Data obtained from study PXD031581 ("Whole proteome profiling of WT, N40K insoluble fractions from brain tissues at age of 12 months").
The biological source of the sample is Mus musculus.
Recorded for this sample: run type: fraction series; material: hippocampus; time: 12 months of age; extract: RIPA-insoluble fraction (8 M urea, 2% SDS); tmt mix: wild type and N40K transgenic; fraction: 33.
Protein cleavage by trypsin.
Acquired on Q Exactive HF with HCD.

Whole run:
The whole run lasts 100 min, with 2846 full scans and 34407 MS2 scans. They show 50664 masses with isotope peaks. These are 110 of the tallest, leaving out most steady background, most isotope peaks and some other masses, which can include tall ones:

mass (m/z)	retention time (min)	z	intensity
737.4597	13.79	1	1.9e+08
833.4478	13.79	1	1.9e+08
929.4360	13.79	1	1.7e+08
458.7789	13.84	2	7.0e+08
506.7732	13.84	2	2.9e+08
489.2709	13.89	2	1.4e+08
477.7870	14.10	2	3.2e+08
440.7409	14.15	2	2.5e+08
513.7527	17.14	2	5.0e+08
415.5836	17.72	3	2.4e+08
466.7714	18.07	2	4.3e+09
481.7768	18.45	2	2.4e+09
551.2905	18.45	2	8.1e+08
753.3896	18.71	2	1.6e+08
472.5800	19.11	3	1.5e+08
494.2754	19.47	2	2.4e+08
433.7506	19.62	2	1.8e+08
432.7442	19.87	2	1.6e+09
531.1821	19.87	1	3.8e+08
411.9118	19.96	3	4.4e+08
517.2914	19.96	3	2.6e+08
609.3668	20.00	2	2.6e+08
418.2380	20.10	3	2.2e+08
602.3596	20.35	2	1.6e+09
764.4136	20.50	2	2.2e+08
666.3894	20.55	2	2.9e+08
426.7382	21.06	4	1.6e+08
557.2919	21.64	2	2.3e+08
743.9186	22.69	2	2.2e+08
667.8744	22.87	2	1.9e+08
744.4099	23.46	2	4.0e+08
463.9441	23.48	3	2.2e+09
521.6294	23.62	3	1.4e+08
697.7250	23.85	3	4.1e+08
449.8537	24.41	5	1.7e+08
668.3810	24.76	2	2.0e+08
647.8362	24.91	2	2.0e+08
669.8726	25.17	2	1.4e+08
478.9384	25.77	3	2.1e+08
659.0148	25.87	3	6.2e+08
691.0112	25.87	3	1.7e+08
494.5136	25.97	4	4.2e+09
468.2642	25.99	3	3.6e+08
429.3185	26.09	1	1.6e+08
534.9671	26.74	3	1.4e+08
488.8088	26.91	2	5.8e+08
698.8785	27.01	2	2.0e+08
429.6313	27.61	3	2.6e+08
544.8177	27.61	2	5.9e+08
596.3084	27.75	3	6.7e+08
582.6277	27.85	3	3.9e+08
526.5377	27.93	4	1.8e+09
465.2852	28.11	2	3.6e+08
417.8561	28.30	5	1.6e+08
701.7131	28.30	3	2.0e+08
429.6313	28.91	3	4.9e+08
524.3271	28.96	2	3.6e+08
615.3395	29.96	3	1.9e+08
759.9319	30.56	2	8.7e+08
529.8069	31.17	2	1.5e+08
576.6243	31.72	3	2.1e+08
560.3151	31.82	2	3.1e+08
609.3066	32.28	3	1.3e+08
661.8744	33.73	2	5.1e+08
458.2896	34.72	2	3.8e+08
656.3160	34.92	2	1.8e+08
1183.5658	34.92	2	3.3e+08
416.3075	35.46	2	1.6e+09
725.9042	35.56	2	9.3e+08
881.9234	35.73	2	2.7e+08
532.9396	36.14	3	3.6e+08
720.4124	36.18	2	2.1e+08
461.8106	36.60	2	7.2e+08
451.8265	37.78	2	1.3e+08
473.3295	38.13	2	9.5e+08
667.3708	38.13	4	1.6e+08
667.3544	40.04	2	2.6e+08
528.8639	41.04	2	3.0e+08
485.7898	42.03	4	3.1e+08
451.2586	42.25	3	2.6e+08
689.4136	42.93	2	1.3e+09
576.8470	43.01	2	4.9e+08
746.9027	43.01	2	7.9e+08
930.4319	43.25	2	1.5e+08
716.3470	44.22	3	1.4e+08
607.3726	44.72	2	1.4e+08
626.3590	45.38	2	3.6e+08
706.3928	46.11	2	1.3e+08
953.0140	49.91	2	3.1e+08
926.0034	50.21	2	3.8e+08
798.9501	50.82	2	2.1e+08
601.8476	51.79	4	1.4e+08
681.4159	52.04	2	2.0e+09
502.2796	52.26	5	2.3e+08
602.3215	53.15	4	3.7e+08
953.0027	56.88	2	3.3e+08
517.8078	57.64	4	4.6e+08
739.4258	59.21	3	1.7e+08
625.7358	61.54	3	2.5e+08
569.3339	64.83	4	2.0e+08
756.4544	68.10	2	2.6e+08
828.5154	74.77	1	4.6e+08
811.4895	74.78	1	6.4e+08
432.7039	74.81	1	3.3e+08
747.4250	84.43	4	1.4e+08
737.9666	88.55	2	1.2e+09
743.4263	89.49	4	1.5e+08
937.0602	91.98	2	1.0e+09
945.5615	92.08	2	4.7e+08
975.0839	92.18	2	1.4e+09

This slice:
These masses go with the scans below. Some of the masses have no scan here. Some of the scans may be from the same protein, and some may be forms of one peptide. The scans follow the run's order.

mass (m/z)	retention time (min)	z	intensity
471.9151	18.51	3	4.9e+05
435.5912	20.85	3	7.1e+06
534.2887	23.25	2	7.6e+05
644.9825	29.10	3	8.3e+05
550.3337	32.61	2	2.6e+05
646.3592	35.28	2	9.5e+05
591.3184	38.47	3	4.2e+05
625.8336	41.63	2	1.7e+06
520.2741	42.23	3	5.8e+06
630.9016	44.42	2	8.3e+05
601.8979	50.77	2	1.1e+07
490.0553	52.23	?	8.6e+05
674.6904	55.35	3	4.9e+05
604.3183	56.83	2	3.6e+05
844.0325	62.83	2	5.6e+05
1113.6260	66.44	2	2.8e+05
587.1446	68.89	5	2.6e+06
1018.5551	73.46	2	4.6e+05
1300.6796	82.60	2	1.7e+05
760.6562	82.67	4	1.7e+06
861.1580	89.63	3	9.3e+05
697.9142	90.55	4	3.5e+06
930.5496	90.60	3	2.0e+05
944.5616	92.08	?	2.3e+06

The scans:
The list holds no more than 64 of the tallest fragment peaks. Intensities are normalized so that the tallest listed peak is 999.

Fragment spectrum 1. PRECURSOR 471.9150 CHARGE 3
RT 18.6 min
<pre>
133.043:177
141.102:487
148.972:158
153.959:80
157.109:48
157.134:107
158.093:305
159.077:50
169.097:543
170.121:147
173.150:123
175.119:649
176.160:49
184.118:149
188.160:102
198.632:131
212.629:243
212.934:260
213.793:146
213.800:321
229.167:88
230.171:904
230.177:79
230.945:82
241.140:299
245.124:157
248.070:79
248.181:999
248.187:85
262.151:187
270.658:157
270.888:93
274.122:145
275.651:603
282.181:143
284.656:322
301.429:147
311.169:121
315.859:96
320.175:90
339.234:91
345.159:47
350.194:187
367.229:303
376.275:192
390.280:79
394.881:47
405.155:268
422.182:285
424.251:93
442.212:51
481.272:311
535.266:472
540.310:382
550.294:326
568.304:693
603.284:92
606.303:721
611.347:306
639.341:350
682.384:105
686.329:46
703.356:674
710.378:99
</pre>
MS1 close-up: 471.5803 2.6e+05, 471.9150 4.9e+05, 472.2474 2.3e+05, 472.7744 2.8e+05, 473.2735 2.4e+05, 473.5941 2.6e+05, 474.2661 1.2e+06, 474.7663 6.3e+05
Top candidate: (+229.16)-HGGSAAPALC(+57.02)SR picked at isotope +1 99%
Labelled peaks:
  133.043 imm(C(cam))
  141.102 internal AP-28
  157.109 y1-18
  158.093 y1-17
  159.077 internal SA
  169.097 internal AP
  175.119 y1
  184.118 b1^2
  212.629 b2^2
  230.171 whole tag
  241.140 b3^2
  245.124 y2-17
  248.070 internal C(+57.02)S
  262.151 y2
  274.122 internal LC(+57.02)
  275.651 b4-18^2
  282.181 internal PAL
  284.656 b4^2
  311.169 b5-18^2
  320.175 b5^2
  339.234 a1
  345.159 internal ALC(+57.02)
  367.229 b1
  405.155 y3-17
  422.182 y3
  424.251 b2
  442.212 internal PALC(+57.02)
  481.272 b3
  535.266 y4
  540.310 a4
  550.294 b4-18
  568.304 b4
  606.303 y5
  611.347 a5
  639.341 b5
  682.384 a6
  686.329 y6-17
  703.356 y6
  710.378 b6

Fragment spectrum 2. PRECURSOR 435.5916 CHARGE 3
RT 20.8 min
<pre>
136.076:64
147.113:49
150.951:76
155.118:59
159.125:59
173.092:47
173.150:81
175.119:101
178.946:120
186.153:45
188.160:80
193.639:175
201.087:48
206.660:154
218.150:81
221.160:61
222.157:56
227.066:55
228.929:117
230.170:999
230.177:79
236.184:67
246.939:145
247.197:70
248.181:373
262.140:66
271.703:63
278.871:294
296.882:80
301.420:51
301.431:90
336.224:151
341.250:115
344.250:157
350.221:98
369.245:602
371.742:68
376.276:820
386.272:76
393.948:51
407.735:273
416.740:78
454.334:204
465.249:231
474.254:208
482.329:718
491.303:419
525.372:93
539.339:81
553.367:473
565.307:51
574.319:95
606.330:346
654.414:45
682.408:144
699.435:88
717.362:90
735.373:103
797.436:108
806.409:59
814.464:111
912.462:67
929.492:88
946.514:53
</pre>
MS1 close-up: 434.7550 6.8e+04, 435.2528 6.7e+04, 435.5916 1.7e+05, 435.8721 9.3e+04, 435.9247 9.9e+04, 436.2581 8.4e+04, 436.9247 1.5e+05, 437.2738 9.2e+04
Top candidate: (+229.16)-RLAEDDK(+229.16) 99%
Labelled peaks:
  173.092 internal AE-28
  193.639 b1^2
  201.087 internal AE
  230.170 whole tag
  350.221 b4^2
  376.276 y1
  386.272 b1
  407.735 b5^2
  465.249 b6^2
  482.329 b2-17
  491.303 y2
  553.367 b3-17
  606.330 y3
  682.408 b4-17
  699.435 b4
  717.362 y4-18
  735.373 y4
  797.436 b5-17
  806.409 y5
  814.464 b5
  912.462 b6-17
  929.492 b6

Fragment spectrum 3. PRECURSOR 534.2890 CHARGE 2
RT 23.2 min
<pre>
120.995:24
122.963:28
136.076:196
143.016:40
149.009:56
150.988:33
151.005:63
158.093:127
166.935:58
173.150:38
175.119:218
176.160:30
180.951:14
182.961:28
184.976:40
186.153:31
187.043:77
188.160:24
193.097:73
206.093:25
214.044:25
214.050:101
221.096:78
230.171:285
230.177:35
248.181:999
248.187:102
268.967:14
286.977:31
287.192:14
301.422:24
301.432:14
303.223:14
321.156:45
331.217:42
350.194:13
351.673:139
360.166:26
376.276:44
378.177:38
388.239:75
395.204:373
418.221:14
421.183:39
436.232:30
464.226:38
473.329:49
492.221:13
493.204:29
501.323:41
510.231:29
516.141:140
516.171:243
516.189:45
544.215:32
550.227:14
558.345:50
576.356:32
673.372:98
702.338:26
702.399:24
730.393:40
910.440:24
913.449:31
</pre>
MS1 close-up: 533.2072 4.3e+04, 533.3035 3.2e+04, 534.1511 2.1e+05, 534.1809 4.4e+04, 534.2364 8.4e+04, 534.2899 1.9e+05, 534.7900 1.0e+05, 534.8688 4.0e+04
Top candidate: (+229.16)-TGIGN(+0.98)GYR 99%
Labelled peaks:
  136.076 imm(Y)
  158.093 y1-17
  175.119 y1
  230.171 whole tag
  303.223 a1
  321.156 y2-17
  331.217 b1
  378.177 y3-17
  388.239 b2
  395.204 y3
  473.329 a3
  492.221 y4-18
  493.204 y4-17
  501.323 b3
  510.231 y4
  550.227 y5-17
  558.345 b4
  673.372 b5
  702.399 a6
  730.393 b6

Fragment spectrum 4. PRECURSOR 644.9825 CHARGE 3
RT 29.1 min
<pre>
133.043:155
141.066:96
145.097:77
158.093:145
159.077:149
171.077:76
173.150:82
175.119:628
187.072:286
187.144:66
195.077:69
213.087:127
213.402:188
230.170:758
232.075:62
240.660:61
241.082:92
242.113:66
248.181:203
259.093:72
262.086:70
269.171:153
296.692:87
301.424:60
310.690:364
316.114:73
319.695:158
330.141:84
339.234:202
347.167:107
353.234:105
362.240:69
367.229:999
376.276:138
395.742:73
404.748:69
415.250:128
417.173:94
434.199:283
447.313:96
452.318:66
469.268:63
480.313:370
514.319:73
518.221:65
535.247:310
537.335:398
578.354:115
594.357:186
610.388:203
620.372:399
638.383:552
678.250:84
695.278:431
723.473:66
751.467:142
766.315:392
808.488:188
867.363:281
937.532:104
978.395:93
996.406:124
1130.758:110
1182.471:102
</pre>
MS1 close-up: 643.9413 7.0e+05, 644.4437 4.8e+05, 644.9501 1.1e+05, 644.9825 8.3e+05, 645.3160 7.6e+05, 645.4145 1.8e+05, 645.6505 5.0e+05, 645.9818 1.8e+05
Top candidate: (+229.16)-HLGTLGEETAC(+57.02)TSGDR 99%
Labelled peaks:
  133.043 imm(C(cam))
  141.066 internal GT-18
  158.093 y1-17
  159.077 internal GT
  175.119 y1
  187.072 internal GE
  230.170 whole tag
  232.075 internal AC(+57.02)
  240.660 b2^2
  241.082 internal EE-18
  259.093 internal EE
  262.086 internal C(+57.02)T
  269.171 b3^2
  310.690 b4-18^2
  316.114 internal GEE
  319.695 b4^2
  330.141 y3-17
  339.234 a1
  347.167 y3
  367.229 b1
  395.742 b6-18^2
  404.748 b6^2
  417.173 y4-17
  434.199 y4
  452.318 a2
  469.268 b7^2
  480.313 b2
  518.221 y5-17
  535.247 y5
  537.335 b3
  610.388 a4
  620.372 b4-18
  638.383 b4
  678.250 y6-17
  695.278 y6
  723.473 a5
  751.467 b5
  766.315 y7
  808.488 b6
  867.363 y8
  937.532 b7
  978.395 y9-18
  996.406 y9
  1182.471 y11

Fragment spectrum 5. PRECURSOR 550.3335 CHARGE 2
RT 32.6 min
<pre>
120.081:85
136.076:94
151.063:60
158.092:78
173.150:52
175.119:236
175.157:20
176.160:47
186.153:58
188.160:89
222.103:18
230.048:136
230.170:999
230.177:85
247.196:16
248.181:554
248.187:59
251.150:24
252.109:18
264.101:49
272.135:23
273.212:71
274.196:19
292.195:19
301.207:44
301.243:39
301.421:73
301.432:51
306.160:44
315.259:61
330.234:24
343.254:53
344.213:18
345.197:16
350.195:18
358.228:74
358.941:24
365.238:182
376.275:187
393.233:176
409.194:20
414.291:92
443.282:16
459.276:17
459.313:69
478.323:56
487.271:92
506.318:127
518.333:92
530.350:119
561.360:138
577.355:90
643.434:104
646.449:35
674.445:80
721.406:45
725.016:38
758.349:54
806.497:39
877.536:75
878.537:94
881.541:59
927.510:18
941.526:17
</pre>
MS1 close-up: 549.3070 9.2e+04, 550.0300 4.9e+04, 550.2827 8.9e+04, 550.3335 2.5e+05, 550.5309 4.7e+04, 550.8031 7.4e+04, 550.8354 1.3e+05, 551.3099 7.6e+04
Top candidate: (+229.16)-ALFLHNR 90%
Labelled peaks:
  120.081 imm(F)
  158.092 y1-17
  175.119 y1
  230.170 whole tag
  272.135 y2-17
  273.212 a1
  301.207 b1
  409.194 y3-17
  414.291 b2
  561.360 b3
  646.449 a4
  674.445 b4

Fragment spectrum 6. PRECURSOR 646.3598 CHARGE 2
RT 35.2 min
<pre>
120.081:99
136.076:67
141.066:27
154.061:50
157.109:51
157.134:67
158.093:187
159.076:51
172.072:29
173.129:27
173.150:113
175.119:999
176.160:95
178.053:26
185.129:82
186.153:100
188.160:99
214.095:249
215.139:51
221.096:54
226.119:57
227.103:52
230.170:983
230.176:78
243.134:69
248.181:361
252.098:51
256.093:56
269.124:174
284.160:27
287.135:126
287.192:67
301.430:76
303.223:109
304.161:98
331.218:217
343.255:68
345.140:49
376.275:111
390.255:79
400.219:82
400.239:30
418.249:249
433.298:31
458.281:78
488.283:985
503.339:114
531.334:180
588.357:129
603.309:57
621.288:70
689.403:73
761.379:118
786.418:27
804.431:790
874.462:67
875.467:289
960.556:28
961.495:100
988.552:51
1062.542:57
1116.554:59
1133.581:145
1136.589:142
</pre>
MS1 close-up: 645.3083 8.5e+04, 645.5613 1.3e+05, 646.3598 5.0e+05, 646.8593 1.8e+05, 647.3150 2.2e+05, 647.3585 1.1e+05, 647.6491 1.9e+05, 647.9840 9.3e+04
Top candidate: (+229.16)-TSLGTDALER 99%
Labelled peaks:
  141.066 internal GT-18
  157.109 y1-18
  157.134 internal AL-28
  158.093 y1-17
  159.076 internal GT
  175.119 y1
  185.129 internal AL
  215.139 internal LE-28
  230.170 whole tag
  243.134 internal LE
  287.135 y2-17
  303.223 a1
  304.161 y2
  331.218 b1
  345.140 internal GTDA
  390.255 a2
  400.219 y3-17
  400.239 b2-18
  418.249 b2
  488.283 y4
  503.339 a3
  531.334 b3
  588.357 b4
  603.309 y5
  689.403 b5
  761.379 y7
  786.418 b6-18
  804.431 b6
  874.462 y8
  875.467 b7
  960.556 a8
  961.495 y9
  988.552 b8

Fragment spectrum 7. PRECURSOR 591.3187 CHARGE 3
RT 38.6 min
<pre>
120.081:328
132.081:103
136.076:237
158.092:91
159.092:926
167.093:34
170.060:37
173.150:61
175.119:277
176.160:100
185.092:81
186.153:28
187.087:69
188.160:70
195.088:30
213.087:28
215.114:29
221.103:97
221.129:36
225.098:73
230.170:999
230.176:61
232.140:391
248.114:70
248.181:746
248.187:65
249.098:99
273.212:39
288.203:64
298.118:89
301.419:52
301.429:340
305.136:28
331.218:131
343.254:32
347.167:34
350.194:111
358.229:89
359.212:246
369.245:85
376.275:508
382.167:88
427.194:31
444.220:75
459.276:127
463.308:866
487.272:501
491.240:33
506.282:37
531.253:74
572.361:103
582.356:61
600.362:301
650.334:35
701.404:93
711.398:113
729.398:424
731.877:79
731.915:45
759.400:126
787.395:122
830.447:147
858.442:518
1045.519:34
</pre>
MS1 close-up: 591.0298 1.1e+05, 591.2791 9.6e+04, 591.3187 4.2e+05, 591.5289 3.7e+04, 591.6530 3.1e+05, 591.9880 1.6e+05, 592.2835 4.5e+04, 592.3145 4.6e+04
Top candidate: (+229.16)-EQLEEWQHSK(+229.16) 99%
Labelled peaks:
  159.092 imm(W)
  225.098 internal HS
  230.170 whole tag
  331.218 a1
  359.212 b1
  376.275 y1
  459.276 a2
  463.308 y2
  487.272 b2
  572.361 a3
  582.356 y3-18
  600.362 b3
  701.404 a4
  729.398 b4
  830.447 a5
  858.442 b5
Further peaks fit a co-eluting peptide: (+229.16)-EFSGHHGQINDMTFSPDGR (4+, m/z 591.03): y1 175.119, y2 232.140, y3 347.167, y4 444.220, b2 506.282, y5 531.253, b4 650.334, b5 787.395

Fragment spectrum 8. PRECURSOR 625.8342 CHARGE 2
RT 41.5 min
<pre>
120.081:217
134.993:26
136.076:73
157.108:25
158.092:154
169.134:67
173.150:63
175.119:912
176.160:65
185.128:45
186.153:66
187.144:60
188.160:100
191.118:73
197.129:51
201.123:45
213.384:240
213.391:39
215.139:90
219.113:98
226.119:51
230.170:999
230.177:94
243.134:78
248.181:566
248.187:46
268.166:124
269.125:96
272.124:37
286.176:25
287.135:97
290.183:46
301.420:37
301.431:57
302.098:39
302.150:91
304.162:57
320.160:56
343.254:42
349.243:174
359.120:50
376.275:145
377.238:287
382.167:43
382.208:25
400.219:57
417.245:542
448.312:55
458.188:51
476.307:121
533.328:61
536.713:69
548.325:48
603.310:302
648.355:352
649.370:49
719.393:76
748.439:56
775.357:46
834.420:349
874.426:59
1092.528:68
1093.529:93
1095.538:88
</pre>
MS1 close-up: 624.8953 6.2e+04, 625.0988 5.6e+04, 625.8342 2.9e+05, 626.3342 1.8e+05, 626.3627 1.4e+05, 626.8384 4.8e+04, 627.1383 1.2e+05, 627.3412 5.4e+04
Top candidate: (+229.16)-FVGDADLER 99%
Labelled peaks:
  120.081 imm(F)
  157.108 y1-18
  158.092 y1-17
  175.119 y1
  215.139 internal LE-28
  230.170 whole tag
  243.134 internal LE
  272.124 internal VGD
  287.135 y2-17
  302.098 internal DAD
  304.162 y2
  349.243 a1
  359.120 internal GDAD
  377.238 b1
  400.219 y3-17
  417.245 y3
  448.312 a2
  476.307 b2
  533.328 b3
  603.310 y5
  648.355 b4
  719.393 b5
  775.357 y7
  834.420 b6
  874.426 y8

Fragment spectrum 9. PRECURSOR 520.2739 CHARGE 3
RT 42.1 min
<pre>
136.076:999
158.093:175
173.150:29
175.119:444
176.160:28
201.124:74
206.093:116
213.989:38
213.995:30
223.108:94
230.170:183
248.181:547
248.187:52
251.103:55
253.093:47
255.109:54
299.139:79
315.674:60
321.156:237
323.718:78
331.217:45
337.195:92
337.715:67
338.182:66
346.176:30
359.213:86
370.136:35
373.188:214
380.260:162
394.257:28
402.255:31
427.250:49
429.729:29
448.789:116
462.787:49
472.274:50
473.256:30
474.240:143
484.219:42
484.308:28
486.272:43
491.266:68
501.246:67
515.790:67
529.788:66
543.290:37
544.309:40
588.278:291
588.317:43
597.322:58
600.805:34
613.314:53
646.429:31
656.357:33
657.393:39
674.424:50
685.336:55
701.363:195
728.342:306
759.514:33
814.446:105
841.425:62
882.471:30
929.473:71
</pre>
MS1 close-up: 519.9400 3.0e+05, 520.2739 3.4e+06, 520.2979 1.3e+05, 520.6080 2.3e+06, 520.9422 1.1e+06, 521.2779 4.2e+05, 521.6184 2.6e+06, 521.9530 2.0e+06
Top candidate: (+229.16)-EDRDILSYYR 99%
Labelled peaks:
  136.076 imm(Y)
  158.093 y1-17
  175.119 y1
  201.124 internal LS
  223.108 internal SY-28
  230.170 whole tag
  251.103 internal SY
  315.674 b3^2
  321.156 y2-17
  331.217 a1
  338.182 y2
  359.213 b1
  373.188 b4^2
  429.729 b5^2
  474.240 b2
  484.219 y3-17
  486.272 b6^2
  501.246 y3
  529.788 b7^2
  543.290 y8^2
  588.278 y4
  600.805 y9^2
  613.314 b3-17
  701.363 y5
  728.342 b4-17
  814.446 y6
  841.425 b5-17
  929.473 y7

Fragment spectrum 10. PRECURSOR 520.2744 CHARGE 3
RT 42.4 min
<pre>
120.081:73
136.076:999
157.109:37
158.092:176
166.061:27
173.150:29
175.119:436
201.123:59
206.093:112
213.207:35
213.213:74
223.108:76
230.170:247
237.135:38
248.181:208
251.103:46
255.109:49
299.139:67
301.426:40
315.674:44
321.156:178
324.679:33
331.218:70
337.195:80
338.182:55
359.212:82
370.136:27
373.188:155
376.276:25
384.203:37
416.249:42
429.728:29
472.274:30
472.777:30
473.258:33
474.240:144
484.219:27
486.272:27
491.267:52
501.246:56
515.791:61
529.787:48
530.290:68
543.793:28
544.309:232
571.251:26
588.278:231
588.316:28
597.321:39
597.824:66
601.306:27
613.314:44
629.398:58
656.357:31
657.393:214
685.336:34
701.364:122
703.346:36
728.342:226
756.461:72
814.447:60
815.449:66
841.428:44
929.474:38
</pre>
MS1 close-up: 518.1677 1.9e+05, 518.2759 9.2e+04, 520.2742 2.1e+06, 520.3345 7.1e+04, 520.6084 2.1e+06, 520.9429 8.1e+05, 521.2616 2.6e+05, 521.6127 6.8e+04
The same precursor as scan 9 and at about the same time. Shared peaks include that scan's b7^2, y1, y2, y3, y4, y5, y6 and y7.
Top candidate: (+229.16)-EDRDILSYYR 99%
Labelled peaks:
  136.076 imm(Y)
  157.109 y1-18
  158.092 y1-17
  175.119 y1
  201.123 internal LS
  223.108 internal SY-28
  230.170 whole tag
  251.103 internal SY
  315.674 b3^2
  321.156 y2-17
  331.218 a1
  338.182 y2
  359.212 b1
  373.188 b4^2
  429.728 b5^2
  474.240 b2
  484.219 y3-17
  486.272 b6^2
  501.246 y3
  529.787 b7^2
  571.251 y4-17
  588.278 y4
  613.314 b3-17
  701.364 y5
  728.342 b4-17
  814.447 y6
  841.428 b5-17
  929.474 y7

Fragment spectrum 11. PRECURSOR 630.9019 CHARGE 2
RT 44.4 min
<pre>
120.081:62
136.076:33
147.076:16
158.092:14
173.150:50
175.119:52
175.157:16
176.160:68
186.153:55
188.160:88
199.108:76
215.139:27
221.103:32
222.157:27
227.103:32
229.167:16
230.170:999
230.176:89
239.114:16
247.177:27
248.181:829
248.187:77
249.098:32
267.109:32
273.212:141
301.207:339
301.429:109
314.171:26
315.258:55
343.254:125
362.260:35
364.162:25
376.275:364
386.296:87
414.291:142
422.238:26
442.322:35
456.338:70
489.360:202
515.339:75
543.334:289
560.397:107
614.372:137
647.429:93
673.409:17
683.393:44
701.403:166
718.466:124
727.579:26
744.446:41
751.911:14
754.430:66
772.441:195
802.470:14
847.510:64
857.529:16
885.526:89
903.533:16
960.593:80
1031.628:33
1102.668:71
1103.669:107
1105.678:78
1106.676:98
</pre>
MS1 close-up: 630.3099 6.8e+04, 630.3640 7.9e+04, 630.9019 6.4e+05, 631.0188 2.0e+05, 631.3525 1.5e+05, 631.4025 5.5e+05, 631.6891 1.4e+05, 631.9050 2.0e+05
Top candidate: (+229.16)-ALEQTLK(+229.16) 90%
Labelled peaks:
  230.170 whole tag
  273.212 a1
  301.207 b1
  376.275 y1
  386.296 a2
  414.291 b2
  489.360 y2
  515.339 a3
  543.334 b3
  718.466 y4
  744.446 a5
  754.430 b5-18
  772.441 b5
  847.510 y5
  857.529 a6
  885.526 b6
  960.593 y6

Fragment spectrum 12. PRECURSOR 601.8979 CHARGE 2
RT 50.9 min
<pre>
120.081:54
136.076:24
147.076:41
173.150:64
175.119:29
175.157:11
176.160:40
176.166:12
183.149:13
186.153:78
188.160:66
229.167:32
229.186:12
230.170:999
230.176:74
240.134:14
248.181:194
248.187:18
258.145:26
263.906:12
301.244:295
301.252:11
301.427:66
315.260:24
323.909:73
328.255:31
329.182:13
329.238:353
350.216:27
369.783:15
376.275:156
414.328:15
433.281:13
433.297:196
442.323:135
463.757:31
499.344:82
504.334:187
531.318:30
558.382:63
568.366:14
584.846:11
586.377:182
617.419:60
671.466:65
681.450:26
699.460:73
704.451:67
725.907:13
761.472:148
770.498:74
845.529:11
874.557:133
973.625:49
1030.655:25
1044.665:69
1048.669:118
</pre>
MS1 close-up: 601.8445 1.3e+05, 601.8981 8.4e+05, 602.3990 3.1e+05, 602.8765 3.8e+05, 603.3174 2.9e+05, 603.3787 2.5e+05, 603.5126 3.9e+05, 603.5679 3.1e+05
Top candidate: (+229.16)-VLGSIAGK(+229.16) 99%
Labelled peaks:
  230.170 whole tag
  240.134 internal LGS-18
  258.145 internal LGS
  301.244 a1
  329.182 internal GSIA
  329.238 b1
  376.275 y1
  414.328 a2
  433.297 y2
  442.323 b2
  499.344 b3
  504.334 y3
  558.382 a4
  568.366 b4-18
  586.377 b4
  617.419 y4
  671.466 a5
  681.450 b5-18
  699.460 b5
  704.451 y5
  761.472 y6
  770.498 b6
  874.557 y7

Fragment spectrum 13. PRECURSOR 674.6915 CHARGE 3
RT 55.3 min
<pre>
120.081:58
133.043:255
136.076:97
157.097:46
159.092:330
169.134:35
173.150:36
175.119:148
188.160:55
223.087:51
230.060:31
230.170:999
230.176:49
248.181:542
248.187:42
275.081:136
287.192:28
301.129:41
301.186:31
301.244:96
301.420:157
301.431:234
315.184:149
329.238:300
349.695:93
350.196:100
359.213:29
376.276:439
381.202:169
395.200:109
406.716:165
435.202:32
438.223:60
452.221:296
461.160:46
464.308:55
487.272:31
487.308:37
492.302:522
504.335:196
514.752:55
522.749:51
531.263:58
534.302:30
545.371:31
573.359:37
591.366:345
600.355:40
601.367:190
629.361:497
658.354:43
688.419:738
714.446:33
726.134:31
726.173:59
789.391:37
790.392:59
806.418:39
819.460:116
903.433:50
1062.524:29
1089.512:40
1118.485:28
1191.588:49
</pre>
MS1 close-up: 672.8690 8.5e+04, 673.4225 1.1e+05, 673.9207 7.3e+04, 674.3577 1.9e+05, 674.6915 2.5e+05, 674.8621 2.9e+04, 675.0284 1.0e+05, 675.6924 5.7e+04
Top candidate: (+229.16)-VYHC(+57.02)NWLMPSQK(+229.16) picked at isotope +1 99%
Labelled peaks:
  133.043 imm(C(cam))
  136.076 imm(Y)
  159.092 imm(W)
  230.170 whole tag
  275.081 internal C(+57.02)N
  301.129 internal YH
  301.244 a1
  315.184 b3^2
  329.238 b1
  376.276 y1
  395.200 b4^2
  452.221 b5^2
  461.160 internal YHC(+57.02)
  464.308 a2
  487.308 y2-17
  492.302 b2
  504.335 y2
  573.359 y3-18
  591.366 y3
  601.367 a3
  629.361 b3
  688.419 y4
  789.391 b4
  790.392 b4+i
  819.460 y5
  903.433 b5
  1089.512 b6

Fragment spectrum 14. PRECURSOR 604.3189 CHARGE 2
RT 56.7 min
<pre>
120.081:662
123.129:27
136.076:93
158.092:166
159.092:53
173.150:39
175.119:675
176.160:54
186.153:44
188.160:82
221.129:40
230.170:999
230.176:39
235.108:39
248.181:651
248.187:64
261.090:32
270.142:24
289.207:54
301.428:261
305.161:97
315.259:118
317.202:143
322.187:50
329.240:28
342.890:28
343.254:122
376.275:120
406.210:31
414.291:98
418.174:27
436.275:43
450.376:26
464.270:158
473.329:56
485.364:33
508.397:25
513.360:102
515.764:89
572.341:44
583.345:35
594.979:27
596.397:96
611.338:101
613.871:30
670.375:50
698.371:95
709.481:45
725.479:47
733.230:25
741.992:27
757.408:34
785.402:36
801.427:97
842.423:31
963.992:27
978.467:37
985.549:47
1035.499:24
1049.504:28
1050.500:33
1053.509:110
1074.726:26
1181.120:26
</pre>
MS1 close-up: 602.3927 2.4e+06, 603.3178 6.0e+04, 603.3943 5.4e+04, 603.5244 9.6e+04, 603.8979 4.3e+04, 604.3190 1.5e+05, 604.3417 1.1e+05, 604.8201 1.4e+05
Top candidate: (+229.16)-SFFSSTFR 99%
Labelled peaks:
  120.081 imm(F)
  158.092 y1-17
  175.119 y1
  230.170 whole tag
  289.207 a1
  305.161 y2-17
  317.202 b1
  322.187 y2
  406.210 y3-17
  436.275 a2
  464.270 b2
  583.345 a3
  611.338 b3
  670.375 a4
  698.371 b4
  757.408 a5
  785.402 b5

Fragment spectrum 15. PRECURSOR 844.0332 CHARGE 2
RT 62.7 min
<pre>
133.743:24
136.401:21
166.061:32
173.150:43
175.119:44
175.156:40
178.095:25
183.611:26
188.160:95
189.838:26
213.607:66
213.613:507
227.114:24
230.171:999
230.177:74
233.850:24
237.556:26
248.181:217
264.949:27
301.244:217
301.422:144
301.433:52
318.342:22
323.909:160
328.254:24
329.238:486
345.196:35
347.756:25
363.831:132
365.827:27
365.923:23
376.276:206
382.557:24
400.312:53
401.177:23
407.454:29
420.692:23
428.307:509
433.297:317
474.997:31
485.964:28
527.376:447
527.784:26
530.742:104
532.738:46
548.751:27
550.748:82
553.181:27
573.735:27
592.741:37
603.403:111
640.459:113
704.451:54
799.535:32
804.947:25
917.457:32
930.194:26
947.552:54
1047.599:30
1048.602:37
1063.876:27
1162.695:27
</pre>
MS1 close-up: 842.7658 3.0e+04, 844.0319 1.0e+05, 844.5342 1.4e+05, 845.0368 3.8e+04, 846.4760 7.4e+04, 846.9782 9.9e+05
Top candidate: (+229.16)-VVVITGANTGIGK(+229.16) 99%
Labelled peaks:
  230.171 whole tag
  301.244 a1
  329.238 b1
  376.276 y1
  400.312 a2
  428.307 b2
  433.297 y2
  527.376 b3
  603.403 y4
  640.459 b4
  704.451 y5
  1047.599 y9
  1048.602 y9+i

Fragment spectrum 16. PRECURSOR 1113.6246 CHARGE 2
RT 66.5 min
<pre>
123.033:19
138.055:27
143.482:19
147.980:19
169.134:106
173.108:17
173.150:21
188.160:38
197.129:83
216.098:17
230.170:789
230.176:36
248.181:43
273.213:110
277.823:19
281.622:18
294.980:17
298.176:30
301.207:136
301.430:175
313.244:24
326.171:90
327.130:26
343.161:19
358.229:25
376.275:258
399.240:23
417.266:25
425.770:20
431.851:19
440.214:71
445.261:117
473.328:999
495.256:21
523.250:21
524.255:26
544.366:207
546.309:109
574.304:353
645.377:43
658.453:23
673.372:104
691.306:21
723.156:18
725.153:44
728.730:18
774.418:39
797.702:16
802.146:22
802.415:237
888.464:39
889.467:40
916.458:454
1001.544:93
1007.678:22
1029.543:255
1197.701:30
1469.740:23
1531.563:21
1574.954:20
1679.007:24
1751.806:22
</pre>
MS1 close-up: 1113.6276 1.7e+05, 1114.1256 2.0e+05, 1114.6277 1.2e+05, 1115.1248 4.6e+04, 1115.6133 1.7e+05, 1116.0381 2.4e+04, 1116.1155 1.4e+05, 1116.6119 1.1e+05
Top candidate: (+229.16)-AGSEVENLPVENTLAPK(+229.16) 99%
Labelled peaks:
  169.134 internal PV-28
  197.129 internal PV
  216.098 internal NT
  230.170 whole tag
  273.213 a1
  301.207 b1
  326.171 internal PVE
  343.161 internal VEN
  358.229 b2
  376.275 y1
  417.266 a3
  440.214 internal PVEN
  445.261 b3
  473.328 y2
  544.366 y3
  546.309 a4
  574.304 b4
  645.377 a5
  673.372 b5
  774.418 a6
  802.415 b6
  888.464 a7
  889.467 a7+i
  916.458 b7
  1001.544 a8
  1029.543 b8
  1197.701 y9

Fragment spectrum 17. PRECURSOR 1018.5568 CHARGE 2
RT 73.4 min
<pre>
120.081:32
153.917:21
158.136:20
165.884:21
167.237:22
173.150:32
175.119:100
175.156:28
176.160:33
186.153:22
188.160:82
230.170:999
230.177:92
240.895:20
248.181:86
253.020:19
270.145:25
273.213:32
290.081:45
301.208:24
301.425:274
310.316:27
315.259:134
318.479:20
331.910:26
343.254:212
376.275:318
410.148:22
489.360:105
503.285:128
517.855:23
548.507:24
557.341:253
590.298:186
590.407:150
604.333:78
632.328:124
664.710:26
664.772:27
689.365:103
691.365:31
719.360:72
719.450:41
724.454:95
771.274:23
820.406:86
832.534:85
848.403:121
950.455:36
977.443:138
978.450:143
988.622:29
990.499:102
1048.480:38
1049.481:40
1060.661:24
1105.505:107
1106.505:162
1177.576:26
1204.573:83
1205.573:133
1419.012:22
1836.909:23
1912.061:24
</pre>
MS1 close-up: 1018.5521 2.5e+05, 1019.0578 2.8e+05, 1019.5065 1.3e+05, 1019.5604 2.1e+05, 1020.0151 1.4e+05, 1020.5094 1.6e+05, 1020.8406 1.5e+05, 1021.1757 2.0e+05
Top candidate: (+229.16)-LC(+57.02)ESEEAGVIETIK(+229.16) 99%
Labelled peaks:
  230.170 whole tag
  315.259 a1
  343.254 b1
  376.275 y1
  489.360 y2
  503.285 b2
  590.407 y3
  604.333 a3
  632.328 b3
  691.365 a4
  719.360 b4
  719.450 y4
  820.406 a5
  832.534 y5
  848.403 b5
  977.443 b6
  978.450 b6+i
  988.622 y7
  1048.480 b7
  1049.481 b7+i
  1105.505 b8
  1204.573 b9

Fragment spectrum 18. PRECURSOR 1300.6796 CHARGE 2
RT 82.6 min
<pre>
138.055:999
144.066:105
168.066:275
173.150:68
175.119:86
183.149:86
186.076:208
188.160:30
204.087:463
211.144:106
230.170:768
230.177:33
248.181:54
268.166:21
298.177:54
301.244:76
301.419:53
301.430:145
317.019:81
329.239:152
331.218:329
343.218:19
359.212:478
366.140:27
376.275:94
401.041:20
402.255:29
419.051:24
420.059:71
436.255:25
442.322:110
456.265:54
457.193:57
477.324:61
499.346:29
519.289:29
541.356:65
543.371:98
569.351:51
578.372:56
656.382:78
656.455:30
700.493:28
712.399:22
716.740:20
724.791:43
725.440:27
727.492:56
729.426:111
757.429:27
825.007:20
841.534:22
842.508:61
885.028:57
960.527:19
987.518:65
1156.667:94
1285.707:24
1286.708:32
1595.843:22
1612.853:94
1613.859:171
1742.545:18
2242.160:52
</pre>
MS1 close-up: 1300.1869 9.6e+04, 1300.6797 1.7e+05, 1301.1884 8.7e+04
Top candidate: (+229.16)-EPLSTTEPTEEGSGILPLGSVTR picked at isotope +1 90%
Labelled peaks:
  175.119 y1
  230.170 whole tag
  268.166 internal PLG
  298.177 internal PLS
  331.218 a1
  359.212 b1
  456.265 b2
  457.193 internal EPTE
  519.289 y5
  541.356 a3
  569.351 b3
  656.382 b4
  712.399 y7-17
  729.426 y7
  757.429 b5
  842.508 y8
  987.518 b7
  1156.667 y12
  1285.707 y13
  1286.708 y13+i
  1612.853 y16
  1613.859 y16+i

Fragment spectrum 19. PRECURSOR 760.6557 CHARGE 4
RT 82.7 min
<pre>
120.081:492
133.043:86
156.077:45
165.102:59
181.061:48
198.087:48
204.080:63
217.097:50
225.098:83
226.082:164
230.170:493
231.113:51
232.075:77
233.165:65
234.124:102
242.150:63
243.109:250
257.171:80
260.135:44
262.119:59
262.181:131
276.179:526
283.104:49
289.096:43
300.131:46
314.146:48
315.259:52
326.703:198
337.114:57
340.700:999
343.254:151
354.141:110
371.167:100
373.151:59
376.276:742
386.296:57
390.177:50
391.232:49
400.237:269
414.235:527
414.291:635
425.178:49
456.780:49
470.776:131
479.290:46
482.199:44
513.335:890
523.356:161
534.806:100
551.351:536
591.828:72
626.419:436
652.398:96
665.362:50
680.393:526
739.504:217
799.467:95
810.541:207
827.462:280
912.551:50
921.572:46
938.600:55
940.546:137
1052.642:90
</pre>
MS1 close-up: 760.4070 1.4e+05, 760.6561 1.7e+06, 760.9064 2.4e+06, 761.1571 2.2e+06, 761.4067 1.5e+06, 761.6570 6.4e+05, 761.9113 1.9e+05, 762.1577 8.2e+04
Top candidate: (+229.16)-LAHEFLQNFC(+57.02)AGNQQNQALLHK(+229.16) 99%
Labelled peaks:
  120.081 imm(F)
  133.043 imm(C(cam))
  204.080 internal C(+57.02)A-28
  230.170 whole tag
  232.075 internal C(+57.02)A
  234.124 internal NF-28
  242.150 internal LQ
  243.109 internal QN
  257.171 y2^2
  262.119 internal NF
  276.179 b3^2
  289.096 internal C(+57.02)AG
  300.131 internal GNQ
  314.146 internal NQA
  315.259 a1
  340.700 b4^2
  343.254 b1
  371.167 internal NQQ
  376.276 y1
  386.296 a2
  390.177 internal QNF
  414.235 b5^2
  414.291 b2
  470.776 b6^2
  513.335 y2
  523.356 a3
  534.806 b7^2
  551.351 b3
  591.828 b8^2
  626.419 y3
  652.398 a4
  665.362 b9^2
  680.393 b4
  739.504 y4
  799.467 a5
  810.541 y5
  827.462 b5
  912.551 a6
  921.572 y6-17
  938.600 y6
  940.546 b6
  1052.642 y7

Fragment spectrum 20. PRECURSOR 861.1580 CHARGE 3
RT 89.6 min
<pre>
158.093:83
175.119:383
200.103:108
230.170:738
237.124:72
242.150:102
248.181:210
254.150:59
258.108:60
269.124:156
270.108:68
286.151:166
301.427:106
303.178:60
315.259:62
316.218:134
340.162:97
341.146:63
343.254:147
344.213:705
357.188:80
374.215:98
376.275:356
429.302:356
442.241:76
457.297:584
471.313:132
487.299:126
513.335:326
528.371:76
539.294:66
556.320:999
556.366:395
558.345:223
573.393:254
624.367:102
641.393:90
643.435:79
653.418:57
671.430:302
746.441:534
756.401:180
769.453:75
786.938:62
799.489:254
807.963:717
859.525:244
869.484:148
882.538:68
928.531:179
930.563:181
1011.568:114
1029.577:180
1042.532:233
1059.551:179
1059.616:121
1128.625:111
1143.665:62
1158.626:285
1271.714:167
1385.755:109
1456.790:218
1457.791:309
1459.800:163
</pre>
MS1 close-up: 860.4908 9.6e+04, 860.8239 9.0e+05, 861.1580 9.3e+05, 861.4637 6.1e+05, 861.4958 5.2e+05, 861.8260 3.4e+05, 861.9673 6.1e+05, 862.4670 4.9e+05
Top candidate: (+229.16)-LQSIQETLQGTQAALQQHK(+229.16) picked at isotope +1 95%
Labelled peaks:
  230.170 whole tag
  315.259 a1
  343.254 b1
  376.275 y1
  471.313 b2
  513.335 y2
  558.345 b3
  624.367 y3-17
  641.393 y3
  643.435 a4
  653.418 b4-18
  671.430 b4
  769.453 y4
  799.489 b5
  882.538 y5
  928.531 b6
  1011.568 b7-18
  1029.577 b7

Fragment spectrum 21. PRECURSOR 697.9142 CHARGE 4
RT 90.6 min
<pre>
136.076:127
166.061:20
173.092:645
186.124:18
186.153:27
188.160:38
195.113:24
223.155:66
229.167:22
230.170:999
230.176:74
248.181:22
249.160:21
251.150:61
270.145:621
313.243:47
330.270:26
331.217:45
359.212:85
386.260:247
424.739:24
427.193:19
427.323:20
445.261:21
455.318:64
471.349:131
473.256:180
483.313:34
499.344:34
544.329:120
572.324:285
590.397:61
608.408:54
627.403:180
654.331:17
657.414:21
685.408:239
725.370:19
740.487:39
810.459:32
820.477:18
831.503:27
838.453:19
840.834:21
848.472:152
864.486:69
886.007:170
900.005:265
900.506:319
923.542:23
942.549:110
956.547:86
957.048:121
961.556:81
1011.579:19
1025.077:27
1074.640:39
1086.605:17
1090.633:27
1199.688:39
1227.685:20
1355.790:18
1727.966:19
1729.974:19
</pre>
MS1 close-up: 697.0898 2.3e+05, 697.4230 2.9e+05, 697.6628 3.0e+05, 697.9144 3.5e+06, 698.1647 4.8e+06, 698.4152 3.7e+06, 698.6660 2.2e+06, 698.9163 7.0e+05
Top candidate: (+229.16)-ENVIYILAARPNSGAIHLK(+229.16)PPG 99%
Labelled peaks:
  136.076 imm(Y)
  173.092 y2
  195.113 internal PP
  223.155 internal IH-28
  230.170 whole tag
  251.150 internal IH
  270.145 y3
  331.217 a1
  359.212 b1
  427.193 internal PNSGA
  427.323 internal K(+229.16)P-28
  445.261 a2
  455.318 internal K(+229.16)P
  471.349 internal LK(+229.16)
  473.256 b2
  544.329 a3
  572.324 b3
  608.408 internal HLK(+229.16)
  627.403 y4
  657.414 a4
  685.408 b4
  740.487 y5
  820.477 a5
  848.472 b5
  864.486 b14^2
  900.005 b15^2
  900.506 b15^2+i
  956.547 b16^2
  957.048 b16^2+i
  961.556 b6
  1025.077 b17^2
  1074.640 b7
  1199.688 b9-17
  1355.790 b10-17
  1727.966 b14

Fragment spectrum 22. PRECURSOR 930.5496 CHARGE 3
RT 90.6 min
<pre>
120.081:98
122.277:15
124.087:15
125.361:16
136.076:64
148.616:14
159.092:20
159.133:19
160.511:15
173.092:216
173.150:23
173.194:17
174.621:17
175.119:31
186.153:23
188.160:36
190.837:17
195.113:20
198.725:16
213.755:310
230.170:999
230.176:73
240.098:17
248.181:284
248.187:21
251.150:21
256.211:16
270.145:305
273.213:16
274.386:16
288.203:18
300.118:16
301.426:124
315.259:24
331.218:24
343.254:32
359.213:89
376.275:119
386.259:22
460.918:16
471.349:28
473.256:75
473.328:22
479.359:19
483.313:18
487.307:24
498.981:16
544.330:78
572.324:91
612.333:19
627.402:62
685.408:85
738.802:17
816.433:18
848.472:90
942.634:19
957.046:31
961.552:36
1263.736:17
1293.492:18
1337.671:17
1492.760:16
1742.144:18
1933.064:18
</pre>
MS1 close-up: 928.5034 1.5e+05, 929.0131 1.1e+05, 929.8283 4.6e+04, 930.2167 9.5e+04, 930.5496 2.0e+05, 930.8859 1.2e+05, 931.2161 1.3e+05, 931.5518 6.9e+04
Top candidate: (+229.16)-ENVIYILAARPNSGAIHLK(+229.16)PPG picked at isotope +1 85%
Labelled peaks:
  136.076 imm(Y)
  173.092 y2
  230.170 whole tag
  270.145 y3
  331.218 a1
  359.213 b1
  473.256 b2
  487.307 y7-17^2
  544.330 a3
  572.324 b3
  627.402 y4
  685.408 b4
  848.472 b5
  961.552 b6

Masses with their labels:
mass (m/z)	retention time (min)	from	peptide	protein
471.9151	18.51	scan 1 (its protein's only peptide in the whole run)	(+229.16)-HGGSAAPALC(+57.02)SR picked at isotope +1	Ehbp1 (rests on one peptide)
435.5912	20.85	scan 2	(+229.16)-RLAEDDK(+229.16)	Usp9x (or a close relative)
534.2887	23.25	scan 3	(+229.16)-TGIGN(+0.98)GYR	Plg
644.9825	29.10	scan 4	(+229.16)-HLGTLGEETAC(+57.02)TSGDR	Mprip
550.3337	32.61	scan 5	(+229.16)-ALFLHNR	Itgav
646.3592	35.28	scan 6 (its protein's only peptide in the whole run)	(+229.16)-TSLGTDALER	Parp12 (rests on one peptide)
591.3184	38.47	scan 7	(+229.16)-EQLEEWQHSK(+229.16)	Mprip
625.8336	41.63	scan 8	(+229.16)-FVGDADLER	Ctnnd1
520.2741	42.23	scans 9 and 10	(+229.16)-EDRDILSYYR	Itpr1
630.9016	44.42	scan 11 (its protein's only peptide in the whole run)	(+229.16)-ALEQTLK(+229.16)	Dnajc24 (rests on one peptide)
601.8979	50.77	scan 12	(+229.16)-VLGSIAGK(+229.16)	Itpr1
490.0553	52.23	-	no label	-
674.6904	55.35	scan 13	(+229.16)-VYHC(+57.02)NWLMPSQK(+229.16) picked at isotope +1	Itpr1
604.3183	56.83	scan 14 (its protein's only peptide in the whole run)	(+229.16)-SFFSSTFR	Exph5 (rests on one peptide)
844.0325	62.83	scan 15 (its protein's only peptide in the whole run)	(+229.16)-VVVITGANTGIGK(+229.16)	Rdh12 (rests on one peptide)
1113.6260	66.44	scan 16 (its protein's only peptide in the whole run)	(+229.16)-AGSEVENLPVENTLAPK(+229.16)	Tgs1 (rests on one peptide)
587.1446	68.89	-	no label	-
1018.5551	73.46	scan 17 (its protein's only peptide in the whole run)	(+229.16)-LC(+57.02)ESEEAGVIETIK(+229.16)	Ttc39c (rests on one peptide)
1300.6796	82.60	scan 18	(+229.16)-EPLSTTEPTEEGSGILPLGSVTR picked at isotope +1	Mprip
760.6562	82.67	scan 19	(+229.16)-LAHEFLQNFC(+57.02)AGNQQNQALLHK(+229.16)	Itpr1
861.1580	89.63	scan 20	(+229.16)-LQSIQETLQGTQAALQQHK(+229.16) picked at isotope +1	Mprip
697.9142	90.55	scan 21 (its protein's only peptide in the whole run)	(+229.16)-ENVIYILAARPNSGAIHLK(+229.16)PPG	Phf24 (rests on one peptide)
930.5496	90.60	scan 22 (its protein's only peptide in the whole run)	(+229.16)-ENVIYILAARPNSGAIHLK(+229.16)PPG picked at isotope +1	Phf24 (rests on one peptide)
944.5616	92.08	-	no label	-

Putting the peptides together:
- Scans 4, 7, 18 and 20: 4 peptides of Myosin phosphatase Rho-interacting protein (Mprip, Q5SWZ5). These scans cover residues 781-790, 1074-1096, 1481-1496 and 1529-1547 of its 2269 residues.
- Scans 9, 10, 12, 13 and 19: 4 peptides of Inositol 1,4,5-trisphosphate-gated calcium channel ITPR1 (Itpr1, P11881). These scans cover residues 452-459, 725-734, 1236-1257 and 1518-1529 of its 2749 residues.